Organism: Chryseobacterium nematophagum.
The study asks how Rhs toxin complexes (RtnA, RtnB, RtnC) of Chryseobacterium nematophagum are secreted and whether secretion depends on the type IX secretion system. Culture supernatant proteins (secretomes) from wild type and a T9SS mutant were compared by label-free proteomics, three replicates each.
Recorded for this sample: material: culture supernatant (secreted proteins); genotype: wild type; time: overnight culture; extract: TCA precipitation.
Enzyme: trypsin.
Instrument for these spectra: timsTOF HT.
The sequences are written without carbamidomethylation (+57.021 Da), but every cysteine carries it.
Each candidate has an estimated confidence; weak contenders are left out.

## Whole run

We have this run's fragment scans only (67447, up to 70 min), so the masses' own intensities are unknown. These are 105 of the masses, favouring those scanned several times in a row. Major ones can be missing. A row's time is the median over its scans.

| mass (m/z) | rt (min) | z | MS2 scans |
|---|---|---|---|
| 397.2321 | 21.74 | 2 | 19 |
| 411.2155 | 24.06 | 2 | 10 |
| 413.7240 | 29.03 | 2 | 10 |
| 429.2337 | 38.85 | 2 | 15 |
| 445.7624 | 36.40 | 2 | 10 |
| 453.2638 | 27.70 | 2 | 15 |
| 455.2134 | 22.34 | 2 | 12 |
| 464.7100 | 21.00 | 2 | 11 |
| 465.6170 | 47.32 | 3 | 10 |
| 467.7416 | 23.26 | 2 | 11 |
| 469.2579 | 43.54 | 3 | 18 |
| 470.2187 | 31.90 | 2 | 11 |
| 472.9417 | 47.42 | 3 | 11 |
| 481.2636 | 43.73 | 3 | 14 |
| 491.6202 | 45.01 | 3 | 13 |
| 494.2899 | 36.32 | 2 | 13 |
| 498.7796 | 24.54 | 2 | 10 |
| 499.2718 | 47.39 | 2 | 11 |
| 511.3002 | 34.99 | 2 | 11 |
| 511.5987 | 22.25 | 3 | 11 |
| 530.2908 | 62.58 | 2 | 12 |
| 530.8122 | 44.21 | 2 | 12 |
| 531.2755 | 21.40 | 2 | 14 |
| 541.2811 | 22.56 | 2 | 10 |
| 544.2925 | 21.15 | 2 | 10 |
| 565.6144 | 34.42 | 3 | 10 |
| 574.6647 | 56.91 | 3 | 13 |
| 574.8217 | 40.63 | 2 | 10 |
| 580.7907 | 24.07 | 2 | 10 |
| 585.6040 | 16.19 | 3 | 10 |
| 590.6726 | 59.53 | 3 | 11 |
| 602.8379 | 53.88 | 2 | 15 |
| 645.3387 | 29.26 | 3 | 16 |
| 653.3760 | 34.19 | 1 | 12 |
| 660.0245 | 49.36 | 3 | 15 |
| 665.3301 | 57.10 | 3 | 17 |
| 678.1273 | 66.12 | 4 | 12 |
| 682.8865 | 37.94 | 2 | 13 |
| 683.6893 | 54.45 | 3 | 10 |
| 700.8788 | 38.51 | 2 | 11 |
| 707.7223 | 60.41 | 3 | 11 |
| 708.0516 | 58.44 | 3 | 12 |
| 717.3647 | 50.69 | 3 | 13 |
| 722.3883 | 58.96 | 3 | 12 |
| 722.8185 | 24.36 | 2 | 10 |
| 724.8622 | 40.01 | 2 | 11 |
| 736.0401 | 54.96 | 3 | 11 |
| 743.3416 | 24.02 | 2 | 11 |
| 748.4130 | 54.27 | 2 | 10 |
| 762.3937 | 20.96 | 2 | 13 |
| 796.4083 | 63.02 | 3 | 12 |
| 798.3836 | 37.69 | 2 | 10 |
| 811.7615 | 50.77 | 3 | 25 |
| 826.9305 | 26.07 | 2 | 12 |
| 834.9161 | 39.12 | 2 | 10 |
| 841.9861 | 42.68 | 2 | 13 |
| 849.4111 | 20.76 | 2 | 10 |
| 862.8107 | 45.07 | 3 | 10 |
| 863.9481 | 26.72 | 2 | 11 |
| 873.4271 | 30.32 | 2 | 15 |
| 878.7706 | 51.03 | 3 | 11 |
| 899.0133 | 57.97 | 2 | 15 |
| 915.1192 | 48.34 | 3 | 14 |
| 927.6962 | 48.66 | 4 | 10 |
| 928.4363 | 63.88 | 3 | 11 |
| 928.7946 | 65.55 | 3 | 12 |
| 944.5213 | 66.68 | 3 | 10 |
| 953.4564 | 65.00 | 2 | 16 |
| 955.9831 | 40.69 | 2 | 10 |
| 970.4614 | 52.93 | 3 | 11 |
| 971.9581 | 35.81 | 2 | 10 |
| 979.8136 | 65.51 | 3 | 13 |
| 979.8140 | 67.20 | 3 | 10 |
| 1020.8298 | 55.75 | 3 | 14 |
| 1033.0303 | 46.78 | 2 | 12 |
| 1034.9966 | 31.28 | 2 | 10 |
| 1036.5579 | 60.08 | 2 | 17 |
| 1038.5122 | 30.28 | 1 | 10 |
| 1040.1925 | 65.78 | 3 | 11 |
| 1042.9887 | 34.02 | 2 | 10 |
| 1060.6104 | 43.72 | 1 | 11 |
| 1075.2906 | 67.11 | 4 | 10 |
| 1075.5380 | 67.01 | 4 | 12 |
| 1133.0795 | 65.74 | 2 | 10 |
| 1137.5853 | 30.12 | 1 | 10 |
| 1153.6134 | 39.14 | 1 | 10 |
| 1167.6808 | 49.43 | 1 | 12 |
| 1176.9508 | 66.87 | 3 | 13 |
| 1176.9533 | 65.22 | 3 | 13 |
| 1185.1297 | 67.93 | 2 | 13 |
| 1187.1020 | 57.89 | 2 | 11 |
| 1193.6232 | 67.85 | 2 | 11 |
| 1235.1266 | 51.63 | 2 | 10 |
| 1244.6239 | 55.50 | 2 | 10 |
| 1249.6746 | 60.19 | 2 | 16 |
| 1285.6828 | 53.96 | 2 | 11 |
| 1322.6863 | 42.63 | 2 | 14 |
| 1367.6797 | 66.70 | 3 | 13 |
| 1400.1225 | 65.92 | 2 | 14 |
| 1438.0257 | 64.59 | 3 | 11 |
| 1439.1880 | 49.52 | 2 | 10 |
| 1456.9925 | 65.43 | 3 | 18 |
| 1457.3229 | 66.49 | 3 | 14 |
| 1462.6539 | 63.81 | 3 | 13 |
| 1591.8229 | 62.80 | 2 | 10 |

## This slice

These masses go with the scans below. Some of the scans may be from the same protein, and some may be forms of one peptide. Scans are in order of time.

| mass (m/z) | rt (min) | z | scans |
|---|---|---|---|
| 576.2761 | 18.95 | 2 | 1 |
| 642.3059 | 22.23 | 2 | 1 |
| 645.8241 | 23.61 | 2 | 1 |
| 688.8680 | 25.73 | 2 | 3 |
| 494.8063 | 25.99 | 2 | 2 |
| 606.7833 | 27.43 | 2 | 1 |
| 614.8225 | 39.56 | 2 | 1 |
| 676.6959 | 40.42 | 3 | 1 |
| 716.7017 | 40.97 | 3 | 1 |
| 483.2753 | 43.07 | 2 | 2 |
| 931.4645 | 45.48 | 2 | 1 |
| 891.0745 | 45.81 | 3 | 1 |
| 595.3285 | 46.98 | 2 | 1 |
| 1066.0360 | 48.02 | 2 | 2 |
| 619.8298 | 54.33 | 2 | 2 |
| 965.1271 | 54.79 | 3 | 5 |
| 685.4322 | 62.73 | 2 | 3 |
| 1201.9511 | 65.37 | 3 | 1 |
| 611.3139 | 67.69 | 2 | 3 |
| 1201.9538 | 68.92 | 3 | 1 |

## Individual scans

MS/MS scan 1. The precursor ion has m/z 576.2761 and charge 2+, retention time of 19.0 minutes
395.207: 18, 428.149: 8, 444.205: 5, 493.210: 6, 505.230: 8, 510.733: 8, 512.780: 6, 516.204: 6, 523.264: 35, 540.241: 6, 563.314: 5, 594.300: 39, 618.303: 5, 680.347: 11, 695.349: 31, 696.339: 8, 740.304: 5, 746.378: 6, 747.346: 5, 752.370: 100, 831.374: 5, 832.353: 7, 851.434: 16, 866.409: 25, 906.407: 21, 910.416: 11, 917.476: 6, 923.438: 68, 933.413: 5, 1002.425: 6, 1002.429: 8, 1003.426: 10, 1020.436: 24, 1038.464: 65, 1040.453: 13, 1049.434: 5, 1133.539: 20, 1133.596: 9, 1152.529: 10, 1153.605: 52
Identified fragments:
395.21 y3
510.73 y10-H2O++
523.26 y4
540.24 b6-H2O
594.30 y5
695.35 y6
752.37 y7
866.41 y8
906.41 y9-NH3
923.44 y9
1038.46 y10
What it could be:
#1 IDGNGTAQYGR - confident
From: L-type lectin-like domain-containing protein (D1632_03295, A0A3M7LEM8)

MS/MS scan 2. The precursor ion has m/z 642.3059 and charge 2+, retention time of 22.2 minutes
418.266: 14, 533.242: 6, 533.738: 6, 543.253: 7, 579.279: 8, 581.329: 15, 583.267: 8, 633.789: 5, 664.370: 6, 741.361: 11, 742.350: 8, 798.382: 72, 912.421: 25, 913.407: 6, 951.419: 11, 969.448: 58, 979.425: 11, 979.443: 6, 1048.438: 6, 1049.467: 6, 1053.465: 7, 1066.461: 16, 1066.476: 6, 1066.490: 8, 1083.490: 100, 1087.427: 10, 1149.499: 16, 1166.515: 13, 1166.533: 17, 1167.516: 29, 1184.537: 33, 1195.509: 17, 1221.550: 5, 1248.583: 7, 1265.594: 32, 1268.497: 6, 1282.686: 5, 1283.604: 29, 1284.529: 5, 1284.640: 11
Identified fragments:
418.27 y4
533.24 y10-H2O++
533.74 y10-NH3++
543.25 b6
581.33 y5
633.79 precursor-NH3++
741.36 y6
798.38 y7
912.42 y8
969.45 y9
1066.46 b10
1083.49 y10
1166.53 y11-H2O
1167.52 y11-NH3
1184.54 y11
1283.60 precursor
What it could be:
#1 VTNGNGCYSIAK - confident
From: L-type lectin-like domain-containing protein (D1632_03295, A0A3M7LEM8)

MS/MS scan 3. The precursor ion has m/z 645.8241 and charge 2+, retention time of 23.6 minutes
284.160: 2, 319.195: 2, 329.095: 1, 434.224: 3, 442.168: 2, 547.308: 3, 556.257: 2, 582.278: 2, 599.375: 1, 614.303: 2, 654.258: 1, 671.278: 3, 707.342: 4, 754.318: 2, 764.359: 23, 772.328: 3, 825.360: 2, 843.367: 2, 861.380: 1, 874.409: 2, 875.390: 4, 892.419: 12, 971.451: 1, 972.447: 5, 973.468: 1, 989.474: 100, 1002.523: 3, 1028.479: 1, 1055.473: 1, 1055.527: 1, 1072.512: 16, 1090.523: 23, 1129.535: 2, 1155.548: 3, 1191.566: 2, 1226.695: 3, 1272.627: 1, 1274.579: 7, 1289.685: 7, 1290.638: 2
Identified fragments:
284.16 b3-H2O
319.20 y3
434.22 y4
547.31 y5
556.26 internal PQGCI
671.28 internal PQGCID
707.34 y6
764.36 y7
874.41 y8-H2O
875.39 y8-NH3
892.42 y8
971.45 y9-H2O
972.45 b9
989.47 y9
1055.47 b10-H2O
1072.51 y10-H2O
1090.52 y10
1191.57 y11
1290.64 precursor
What it could be:
#1 VTTPQGCIDTAK - confident
From: L-type lectin-like domain-containing protein (D1632_03295, A0A3M7LEM8)

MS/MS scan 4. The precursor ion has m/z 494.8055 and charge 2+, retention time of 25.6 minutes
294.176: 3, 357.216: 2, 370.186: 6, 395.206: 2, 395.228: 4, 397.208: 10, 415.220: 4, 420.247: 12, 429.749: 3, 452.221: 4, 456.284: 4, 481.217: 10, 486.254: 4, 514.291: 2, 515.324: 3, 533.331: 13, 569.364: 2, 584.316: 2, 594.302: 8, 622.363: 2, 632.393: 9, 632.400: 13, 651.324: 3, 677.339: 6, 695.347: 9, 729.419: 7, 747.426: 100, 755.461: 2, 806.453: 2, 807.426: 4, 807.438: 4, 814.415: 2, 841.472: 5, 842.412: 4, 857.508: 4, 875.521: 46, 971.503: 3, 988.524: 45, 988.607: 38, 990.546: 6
Identified fragments:
357.22 b3
415.22 internal DVIS
420.25 y4
429.75 y8-NH3++
456.28 b4
515.32 y5-H2O
533.33 y5
569.36 b5
632.40 y6
729.42 y7-H2O
747.43 y7
755.46 b7
857.51 y8-H2O
875.52 y8
988.61 precursor
What it could be:
#1 LKDVISVSK - confident
From: Transcription elongation factor GreA (greA, A0A3M7LEQ0)

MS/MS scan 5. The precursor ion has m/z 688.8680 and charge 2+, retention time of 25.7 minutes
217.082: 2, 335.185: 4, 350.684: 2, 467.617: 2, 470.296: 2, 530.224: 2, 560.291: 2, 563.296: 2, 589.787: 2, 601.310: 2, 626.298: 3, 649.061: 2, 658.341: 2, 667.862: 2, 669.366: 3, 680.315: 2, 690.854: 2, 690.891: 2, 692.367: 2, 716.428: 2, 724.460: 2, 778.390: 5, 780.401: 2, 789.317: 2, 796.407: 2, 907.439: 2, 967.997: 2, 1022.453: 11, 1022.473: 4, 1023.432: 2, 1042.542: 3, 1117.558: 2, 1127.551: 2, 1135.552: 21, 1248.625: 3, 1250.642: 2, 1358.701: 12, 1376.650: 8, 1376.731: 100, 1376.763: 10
Identified fragments:
470.30 b4
563.30 y5
778.39 y7
796.41 b7-H2O
907.44 y8
1022.47 y9
1042.54 b9
1117.56 y10-H2O
1135.55 y10
1248.63 y11
1376.73 precursor
What it could be:
#1 KIIDESQLDTSK - confident
From: Transcription elongation factor GreA (greA, A0A3M7LEQ0)

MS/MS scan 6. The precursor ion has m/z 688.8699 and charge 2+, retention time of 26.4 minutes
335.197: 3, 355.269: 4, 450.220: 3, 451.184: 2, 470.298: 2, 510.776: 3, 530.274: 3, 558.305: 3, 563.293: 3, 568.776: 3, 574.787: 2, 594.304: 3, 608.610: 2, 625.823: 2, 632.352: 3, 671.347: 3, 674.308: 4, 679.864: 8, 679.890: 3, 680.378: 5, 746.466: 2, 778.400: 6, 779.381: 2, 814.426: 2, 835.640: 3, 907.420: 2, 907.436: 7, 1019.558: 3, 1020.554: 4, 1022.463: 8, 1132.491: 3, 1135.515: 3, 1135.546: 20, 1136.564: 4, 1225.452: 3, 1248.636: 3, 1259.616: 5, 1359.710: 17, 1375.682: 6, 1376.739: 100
The same precursor as scan 5. Recurring here: scan 5's b4, y5, y7, y8, y9, y10 and y11.
Identified fragments:
335.20 y3
355.27 b3
450.22 y4
470.30 b4
563.29 y5
679.86 precursor-H2O++
778.40 y7
814.43 b7
907.44 y8
1022.46 y9
1135.55 y10
1248.64 y11
What it could be:
#1 KIIDESQLDTSK - confident
From: Transcription elongation factor GreA (greA, A0A3M7LEQ0)

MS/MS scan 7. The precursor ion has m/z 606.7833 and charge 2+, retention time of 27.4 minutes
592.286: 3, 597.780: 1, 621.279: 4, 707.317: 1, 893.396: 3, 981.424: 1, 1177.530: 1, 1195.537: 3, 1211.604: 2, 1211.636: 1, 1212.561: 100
Identified fragments:
592.29 y6
597.78 precursor-H2O++
621.28 b4
707.32 y7
893.40 y8
981.42 b8
1212.56 precursor
What it could be:
#1 YRWDGTMAGR - probable
From: L-type lectin-like domain-containing protein (D1632_03295, A0A3M7LEM8)

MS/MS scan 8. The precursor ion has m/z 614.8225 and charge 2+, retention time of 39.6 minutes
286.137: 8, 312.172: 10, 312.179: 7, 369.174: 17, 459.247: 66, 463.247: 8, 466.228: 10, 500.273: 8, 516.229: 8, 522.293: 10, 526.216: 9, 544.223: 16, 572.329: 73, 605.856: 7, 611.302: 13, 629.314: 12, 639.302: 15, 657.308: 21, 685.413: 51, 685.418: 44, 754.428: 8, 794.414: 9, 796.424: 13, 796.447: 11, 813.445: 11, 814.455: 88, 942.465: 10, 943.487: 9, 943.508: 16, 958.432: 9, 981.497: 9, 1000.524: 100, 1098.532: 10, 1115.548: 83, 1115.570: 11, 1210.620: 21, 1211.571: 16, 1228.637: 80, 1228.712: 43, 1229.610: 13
Identified fragments:
286.14 b3
312.18 y2
459.25 y3
463.25 y7-H2O++
516.23 a5
526.22 b5-H2O
544.22 b5
572.33 y4
629.31 a6
639.30 b6-H2O
657.31 b6
685.41 y5
796.45 y6-H2O
814.46 y6
943.51 y7
1000.52 y8
1098.53 y9-NH3
1115.55 y9
1228.64 precursor
What it could be:
#1 LDGEELLFHR - confident
From: Formimidoylglutamase (hutG, A0A3M7L9D3)

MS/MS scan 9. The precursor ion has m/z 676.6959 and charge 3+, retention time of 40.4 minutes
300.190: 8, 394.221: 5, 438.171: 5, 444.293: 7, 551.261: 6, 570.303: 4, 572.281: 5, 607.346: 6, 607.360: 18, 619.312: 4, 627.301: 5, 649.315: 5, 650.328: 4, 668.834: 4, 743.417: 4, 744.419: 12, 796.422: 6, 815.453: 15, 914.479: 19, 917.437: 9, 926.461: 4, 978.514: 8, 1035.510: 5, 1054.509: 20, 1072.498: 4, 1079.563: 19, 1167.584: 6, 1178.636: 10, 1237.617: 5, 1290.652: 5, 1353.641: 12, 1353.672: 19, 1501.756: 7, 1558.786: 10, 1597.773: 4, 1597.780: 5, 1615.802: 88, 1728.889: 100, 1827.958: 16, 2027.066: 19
Identified fragments:
300.19 b3
444.29 y4
607.36 y5
744.42 y6
815.45 y7
914.48 y17++
978.51 y8
1079.56 y9
1178.64 y10
1290.65 y11-NH3
1501.76 y13
1558.79 y14
1597.78 y15-H2O
1615.80 y15
1728.89 y16
1827.96 y17
What it could be:
#1 SLVLGGGHEVTYAHYLGVR - confident
From: Formimidoylglutamase (hutG, A0A3M7L9D3)

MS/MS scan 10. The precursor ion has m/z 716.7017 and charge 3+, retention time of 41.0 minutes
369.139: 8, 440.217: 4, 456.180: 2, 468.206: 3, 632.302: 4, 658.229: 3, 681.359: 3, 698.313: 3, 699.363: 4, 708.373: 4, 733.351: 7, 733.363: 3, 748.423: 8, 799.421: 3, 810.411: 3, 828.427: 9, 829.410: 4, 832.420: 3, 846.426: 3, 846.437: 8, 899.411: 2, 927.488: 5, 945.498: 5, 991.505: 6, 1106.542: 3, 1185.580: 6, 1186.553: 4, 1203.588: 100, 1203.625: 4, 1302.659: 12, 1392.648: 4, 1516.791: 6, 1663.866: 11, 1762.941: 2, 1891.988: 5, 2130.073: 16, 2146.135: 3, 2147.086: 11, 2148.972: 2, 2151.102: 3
Identified fragments:
369.14 b3-NH3
468.21 b4-NH3
632.30 b5
658.23 internal PDNESD
699.36 y13-H2O++
708.37 y13++
733.35 b6
748.42 y7
828.43 b7-H2O
829.41 b7-NH3
832.42 y15++
846.44 b7
927.49 b8-H2O
945.50 b8
991.51 y9
1106.54 y10
1185.58 y11-H2O
1186.55 y11-NH3
1203.59 y11
1302.66 y12
1516.79 y14
1663.87 y15
1762.94 y16
What it could be:
#1 QEQVFTLVPDNESDLKTGK - confident
From: Transcription elongation factor GreA (greA, A0A3M7LEQ0)

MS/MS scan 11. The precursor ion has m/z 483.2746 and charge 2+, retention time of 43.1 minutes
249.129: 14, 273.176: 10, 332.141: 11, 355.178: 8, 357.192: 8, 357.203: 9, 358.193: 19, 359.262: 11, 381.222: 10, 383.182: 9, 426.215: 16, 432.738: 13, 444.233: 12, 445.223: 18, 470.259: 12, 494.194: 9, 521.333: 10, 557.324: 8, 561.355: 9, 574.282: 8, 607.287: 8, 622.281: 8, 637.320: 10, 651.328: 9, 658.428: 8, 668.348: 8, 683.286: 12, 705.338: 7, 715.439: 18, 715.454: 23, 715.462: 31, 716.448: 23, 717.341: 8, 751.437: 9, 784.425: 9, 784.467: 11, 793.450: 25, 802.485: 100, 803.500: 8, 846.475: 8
Identified fragments:
357.19 internal GWI
359.26 y3
494.19 b4
607.29 b5
658.43 y5
715.45 y6
784.47 y7-H2O
802.49 y7
What it could be:
#1 YSGWILVK - confident
From: L-type lectin-like domain-containing protein (D1632_03295, A0A3M7LEM8)

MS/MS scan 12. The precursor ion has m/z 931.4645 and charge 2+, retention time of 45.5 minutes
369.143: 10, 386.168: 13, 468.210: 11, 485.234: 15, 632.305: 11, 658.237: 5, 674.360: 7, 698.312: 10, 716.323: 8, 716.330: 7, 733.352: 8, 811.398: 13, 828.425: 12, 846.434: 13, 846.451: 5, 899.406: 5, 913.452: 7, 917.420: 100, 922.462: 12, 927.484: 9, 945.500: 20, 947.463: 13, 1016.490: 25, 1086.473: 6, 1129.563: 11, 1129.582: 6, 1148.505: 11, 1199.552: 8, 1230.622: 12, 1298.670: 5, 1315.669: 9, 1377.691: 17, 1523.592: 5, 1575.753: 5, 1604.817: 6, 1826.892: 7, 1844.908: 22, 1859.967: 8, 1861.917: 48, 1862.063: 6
Against scan 10, this peptide measures about 286.17 Da lighter. Shared peaks include scan 10's b5, b6, b7 and b8. Moved by the same mass: scan 10's y11 to 917.42 (y8 here), y12 to 1016.49 (y9 here), y14 to 1230.62 (y11 here), y15 to 1377.69 (y12 here).
Identified fragments:
369.14 b3-NH3
386.17 b3
468.21 b4-NH3
485.23 b4
632.31 b5
658.24 internal PDNESD
716.32 b6-NH3
733.35 b6
828.43 b7-H2O
846.43 b7
899.41 y8-H2O
917.42 y8
922.46 precursor-H2O++
945.50 b8
1016.49 y9
1129.58 y10
1230.62 y11
1377.69 y12
1604.82 y14
1861.92 precursor
What it could be:
#1 QEQVFTLVPDNESDLK - probable
From: Transcription elongation factor GreA (greA, A0A3M7LEQ0)

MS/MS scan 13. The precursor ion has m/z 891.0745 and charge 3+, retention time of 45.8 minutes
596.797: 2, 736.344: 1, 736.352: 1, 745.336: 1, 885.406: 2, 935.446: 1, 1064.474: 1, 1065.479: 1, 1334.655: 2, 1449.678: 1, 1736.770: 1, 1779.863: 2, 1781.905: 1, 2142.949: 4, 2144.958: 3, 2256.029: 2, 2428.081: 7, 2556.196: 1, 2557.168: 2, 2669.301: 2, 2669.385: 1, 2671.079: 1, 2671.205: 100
Identified fragments:
596.80 y10++
736.35 y6
745.34 b7
885.41 precursor-NH3+++
935.45 y8
1064.47 y9
1065.48 y9 isotope
1334.66 y12
1449.68 y13
1736.77 b16
2142.95 y19
2256.03 y20
2428.08 y22
2556.20 y23
2671.21 precursor
What it could be:
#1 DKGDLSENAEYDAAKEAQGMLEMR - probable
From: Transcription elongation factor GreA (greA, A0A3M7LEQ0)

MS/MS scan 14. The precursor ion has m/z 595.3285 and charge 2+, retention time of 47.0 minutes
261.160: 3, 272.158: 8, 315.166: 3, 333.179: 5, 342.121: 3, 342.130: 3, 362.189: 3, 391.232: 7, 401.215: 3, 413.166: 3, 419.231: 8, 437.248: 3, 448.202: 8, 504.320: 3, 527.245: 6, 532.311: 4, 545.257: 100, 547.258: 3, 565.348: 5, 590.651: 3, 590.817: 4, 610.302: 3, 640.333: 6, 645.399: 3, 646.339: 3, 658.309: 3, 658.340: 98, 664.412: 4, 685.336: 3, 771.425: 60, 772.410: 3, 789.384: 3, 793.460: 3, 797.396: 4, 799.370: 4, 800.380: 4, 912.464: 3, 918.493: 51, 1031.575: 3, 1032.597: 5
Identified fragments:
272.16 b3
315.17 y7-H2O++
918.49 y10
1031.58 y11
What it could be:
#1 SALITGADSGIGK - possible
From: SDR family oxidoreductase (D1632_07595, A0A3M7LBX9), if the peptide is right

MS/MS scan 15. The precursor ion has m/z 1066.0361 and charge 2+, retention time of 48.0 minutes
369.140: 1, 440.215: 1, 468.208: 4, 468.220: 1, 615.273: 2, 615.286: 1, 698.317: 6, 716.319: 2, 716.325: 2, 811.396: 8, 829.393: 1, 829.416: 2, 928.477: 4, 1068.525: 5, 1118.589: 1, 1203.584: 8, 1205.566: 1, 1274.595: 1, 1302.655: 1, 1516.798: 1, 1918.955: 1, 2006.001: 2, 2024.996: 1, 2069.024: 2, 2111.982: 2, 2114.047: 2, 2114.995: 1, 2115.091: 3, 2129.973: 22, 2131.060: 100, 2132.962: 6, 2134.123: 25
Relative to scan 10, this peptide measures about 17.03 Da lighter. Shared peaks include scan 10's y11, y12 and y14. Moved by the same mass: that scan's b5 to 615.27, b6 to 716.33, b7 to 829.42, b8 to 928.48.
Identified fragments:
369.14 b3
440.22 a4
468.21 b4
615.27 b5
698.32 b6-H2O
716.33 b6
811.40 b7-H2O
829.42 b7
928.48 b8
1203.58 y11
1302.66 y12
1516.80 y14
2131.06 precursor
What it could be:
#1 (pyro)-QEQVFTLVPDNESDLKTGK - probable
From: Transcription elongation factor GreA (greA, A0A3M7LEQ0)

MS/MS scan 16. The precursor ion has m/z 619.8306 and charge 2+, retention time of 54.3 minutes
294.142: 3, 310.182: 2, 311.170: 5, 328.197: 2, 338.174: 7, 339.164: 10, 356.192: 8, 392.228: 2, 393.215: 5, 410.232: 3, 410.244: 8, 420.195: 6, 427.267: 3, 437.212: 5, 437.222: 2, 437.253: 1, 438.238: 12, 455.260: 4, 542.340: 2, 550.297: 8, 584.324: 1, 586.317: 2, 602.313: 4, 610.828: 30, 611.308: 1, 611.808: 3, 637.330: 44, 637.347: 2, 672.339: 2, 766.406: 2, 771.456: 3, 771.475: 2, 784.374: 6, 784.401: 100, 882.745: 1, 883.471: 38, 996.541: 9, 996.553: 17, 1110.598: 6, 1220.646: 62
Identified fragments:
328.20 a3
339.16 b3-NH3
356.19 b3
420.20 y3-NH3
427.27 a4
437.21 y3
437.25 b4-H2O
438.24 b4-NH3
455.26 b4
550.30 y4
584.32 b5-H2O
610.83 precursor-H2O++
611.31 precursor-NH3++
637.33 y5
672.34 b6-NH3
784.40 y6
883.47 y7
996.55 y8
1110.60 y9
What it could be:
#1 QNLVFSIFDR - confident
From: L-type lectin-like domain-containing protein (D1632_03295, A0A3M7LEM8)

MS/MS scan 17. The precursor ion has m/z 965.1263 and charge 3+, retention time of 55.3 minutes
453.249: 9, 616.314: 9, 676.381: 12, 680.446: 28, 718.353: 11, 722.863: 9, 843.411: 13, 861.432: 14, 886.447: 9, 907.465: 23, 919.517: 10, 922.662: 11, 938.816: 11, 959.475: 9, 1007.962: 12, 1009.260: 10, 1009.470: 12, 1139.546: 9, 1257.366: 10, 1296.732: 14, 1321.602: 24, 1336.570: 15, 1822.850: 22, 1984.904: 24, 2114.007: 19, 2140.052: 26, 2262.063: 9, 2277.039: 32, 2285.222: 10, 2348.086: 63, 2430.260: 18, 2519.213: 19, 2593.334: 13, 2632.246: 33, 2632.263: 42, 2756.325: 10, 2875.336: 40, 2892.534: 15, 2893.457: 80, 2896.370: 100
Identified fragments: nothing assigned
What it could be: unidentified
A peptide near this m/z would explain some peaks: M(ox)LNGLAYVSYHTNDNLYGSSPYGALR (3+), giving b6 616.31, y6 676.38, y9 907.47, b16 1822.85, y19 2114.01, y21 2348.09, y24 2632.25

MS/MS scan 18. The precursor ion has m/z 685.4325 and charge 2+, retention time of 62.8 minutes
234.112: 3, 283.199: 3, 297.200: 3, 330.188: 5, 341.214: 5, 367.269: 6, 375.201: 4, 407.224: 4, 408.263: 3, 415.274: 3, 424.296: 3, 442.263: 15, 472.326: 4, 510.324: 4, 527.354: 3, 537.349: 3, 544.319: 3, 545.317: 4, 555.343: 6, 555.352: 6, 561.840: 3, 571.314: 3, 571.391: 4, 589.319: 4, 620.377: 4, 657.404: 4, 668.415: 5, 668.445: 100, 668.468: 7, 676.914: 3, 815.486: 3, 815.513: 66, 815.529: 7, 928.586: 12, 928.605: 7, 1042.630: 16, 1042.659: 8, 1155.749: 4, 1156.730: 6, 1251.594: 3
Identified fragments:
375.20 internal NLF
408.26 y7++
442.26 b4
472.33 y4
527.35 a5
537.35 b5-H2O
555.35 b5
571.39 y5
620.38 y11-NH3++
668.45 y6
676.91 precursor-NH3++
815.51 y7
928.61 y8
1042.63 y9
What it could be:
#1 ITLNLFPVVVVR - confident
From: L-type lectin-like domain-containing protein (D1632_03295, A0A3M7LEM8)

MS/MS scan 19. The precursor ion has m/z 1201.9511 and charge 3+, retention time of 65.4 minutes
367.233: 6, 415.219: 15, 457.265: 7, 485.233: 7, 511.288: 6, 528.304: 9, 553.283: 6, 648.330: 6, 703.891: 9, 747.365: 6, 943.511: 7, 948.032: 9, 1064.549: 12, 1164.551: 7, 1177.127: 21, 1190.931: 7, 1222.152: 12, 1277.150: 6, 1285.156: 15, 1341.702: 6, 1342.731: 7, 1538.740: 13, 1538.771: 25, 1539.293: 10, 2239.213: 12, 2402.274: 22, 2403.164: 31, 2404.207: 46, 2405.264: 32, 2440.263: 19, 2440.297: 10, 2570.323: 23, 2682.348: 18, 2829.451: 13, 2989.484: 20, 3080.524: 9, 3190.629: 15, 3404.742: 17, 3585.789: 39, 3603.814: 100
Identified fragments:
415.22 b4
528.30 b5
1164.55 b10
1177.13 y23++
1285.16 y25++
1341.70 y26++
1538.77 y29++
2239.21 y22
2440.26 y24
2682.35 y26
2829.45 y27
2989.48 y28
3603.81 precursor
What it could be:
#1 EATLISCFIESNSSTALFNLTTASVTGQNGITKK - probable
From: L-type lectin-like domain-containing protein (D1632_03295, A0A3M7LEM8)

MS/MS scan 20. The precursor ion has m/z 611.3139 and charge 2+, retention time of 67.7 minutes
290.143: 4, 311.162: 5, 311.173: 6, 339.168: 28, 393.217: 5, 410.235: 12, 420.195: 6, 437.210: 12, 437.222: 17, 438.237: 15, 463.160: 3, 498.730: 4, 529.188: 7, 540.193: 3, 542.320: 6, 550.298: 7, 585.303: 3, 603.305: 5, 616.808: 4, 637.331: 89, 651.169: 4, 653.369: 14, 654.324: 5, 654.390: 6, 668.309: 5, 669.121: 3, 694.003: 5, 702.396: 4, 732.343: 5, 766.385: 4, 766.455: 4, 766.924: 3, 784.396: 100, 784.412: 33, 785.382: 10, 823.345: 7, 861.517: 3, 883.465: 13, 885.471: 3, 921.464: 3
Relative to scan 16, this peptide measures about 17.03 Da lighter. Shared peaks include scan 16's y3, y4, y5, y6 and y7. Shifted by that mass: that scan's b3 to 339.17, b4 to 438.24.
Identified fragments:
290.14 y2
311.17 a3
339.17 b3
437.21 y3
438.24 b4
550.30 y4
585.30 b5
637.33 y5
654.32 b6-H2O
766.39 y6-H2O
784.40 y6
883.47 y7
What it could be:
#1 (pyro)-QNLVFSIFDR - confident
From: L-type lectin-like domain-containing protein (D1632_03295, A0A3M7LEM8)

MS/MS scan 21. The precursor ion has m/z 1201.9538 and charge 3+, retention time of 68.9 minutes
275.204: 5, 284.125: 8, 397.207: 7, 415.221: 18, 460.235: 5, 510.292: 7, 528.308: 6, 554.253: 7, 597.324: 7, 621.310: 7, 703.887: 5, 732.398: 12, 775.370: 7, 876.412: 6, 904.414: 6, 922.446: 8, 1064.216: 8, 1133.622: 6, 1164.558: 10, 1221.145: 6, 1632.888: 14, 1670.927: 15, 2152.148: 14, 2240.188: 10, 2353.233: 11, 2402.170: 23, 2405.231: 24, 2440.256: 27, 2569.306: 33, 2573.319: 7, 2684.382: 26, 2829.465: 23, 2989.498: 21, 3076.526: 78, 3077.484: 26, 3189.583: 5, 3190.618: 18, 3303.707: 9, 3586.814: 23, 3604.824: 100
Same precursor as scan 19, but 4 min later. Shared peaks include that scan's b4, b5, b10, y24, y27 and y28.
Identified fragments:
275.20 y2
284.13 b3-H2O
397.21 b4-H2O
415.22 b4
510.29 b5-H2O
528.31 b5
597.32 b6-H2O
775.37 b7
904.41 b8-H2O
922.45 b8
1164.56 b10
1632.89 y16
2152.15 y21
2353.23 y23
2440.26 y24
2569.31 y25
2829.47 y27
2989.50 y28
3076.53 y29
3189.58 y30
What it could be:
#1 EATLISCFIESNSSTALFNLTTASVTGQNGITKK - probable
From: L-type lectin-like domain-containing protein (D1632_03295, A0A3M7LEM8)

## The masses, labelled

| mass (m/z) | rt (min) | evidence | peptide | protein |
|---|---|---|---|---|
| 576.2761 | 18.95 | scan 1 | IDGNGTAQYGR | L-type lectin-like domain-containing protein (A0A3M7LEM8) |
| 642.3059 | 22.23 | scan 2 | VTNGNGCYSIAK | L-type lectin-like domain-containing protein (A0A3M7LEM8) |
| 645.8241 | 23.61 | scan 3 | VTTPQGCIDTAK | L-type lectin-like domain-containing protein (A0A3M7LEM8) |
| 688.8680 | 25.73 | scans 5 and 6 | KIIDESQLDTSK | greA |
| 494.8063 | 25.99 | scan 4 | LKDVISVSK | greA |
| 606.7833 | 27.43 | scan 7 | YRWDGTMAGR | L-type lectin-like domain-containing protein (A0A3M7LEM8) |
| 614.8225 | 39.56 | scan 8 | LDGEELLFHR | hutG |
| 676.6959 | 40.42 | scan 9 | SLVLGGGHEVTYAHYLGVR | hutG |
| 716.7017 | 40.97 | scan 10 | QEQVFTLVPDNESDLKTGK | greA |
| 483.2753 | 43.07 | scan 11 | YSGWILVK | L-type lectin-like domain-containing protein (A0A3M7LEM8) |
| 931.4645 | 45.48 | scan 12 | QEQVFTLVPDNESDLK | greA |
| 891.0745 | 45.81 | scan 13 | DKGDLSENAEYDAAKEAQGMLEMR | greA |
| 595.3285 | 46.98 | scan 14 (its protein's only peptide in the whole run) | SALITGADSGIGK (uncertain) | SDR family oxidoreductase (A0A3M7LBX9), if the peptide is right (rests on one peptide) |
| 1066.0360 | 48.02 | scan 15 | (pyro)-QEQVFTLVPDNESDLKTGK | greA |
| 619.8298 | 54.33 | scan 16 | QNLVFSIFDR | L-type lectin-like domain-containing protein (A0A3M7LEM8) |
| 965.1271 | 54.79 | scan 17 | no label | - |
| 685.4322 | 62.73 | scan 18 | ITLNLFPVVVVR | L-type lectin-like domain-containing protein (A0A3M7LEM8) |
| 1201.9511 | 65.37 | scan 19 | EATLISCFIESNSSTALFNLTTASVTGQNGITKK | L-type lectin-like domain-containing protein (A0A3M7LEM8) |
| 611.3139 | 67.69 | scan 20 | (pyro)-QNLVFSIFDR | L-type lectin-like domain-containing protein (A0A3M7LEM8) |
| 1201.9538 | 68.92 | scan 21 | EATLISCFIESNSSTALFNLTTASVTGQNGITKK | L-type lectin-like domain-containing protein (A0A3M7LEM8) |

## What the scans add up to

- Scans 1, 2, 3, 7, 11, 16, 18, 19, 20 and 21: 8 peptides of L-type lectin-like domain-containing protein (D1632_03295, A0A3M7LEM8). These scans cover residues 85-95, 415-472, 504-515, 685-694, 708-717 and 742-749 of its 752 residues.
- Scans 4, 5, 6, 10, 12, 13 and 15: 5 peptides of Transcription elongation factor GreA (greA, A0A3M7LEQ0). These scans cover residues 37-60, 64-83 and 99-117 of its 156 residues.
- Scans 8 and 9: 2 peptides of Formimidoylglutamase (hutG, A0A3M7L9D3). These scans cover residues 10-19 and 115-133 of its 307 residues.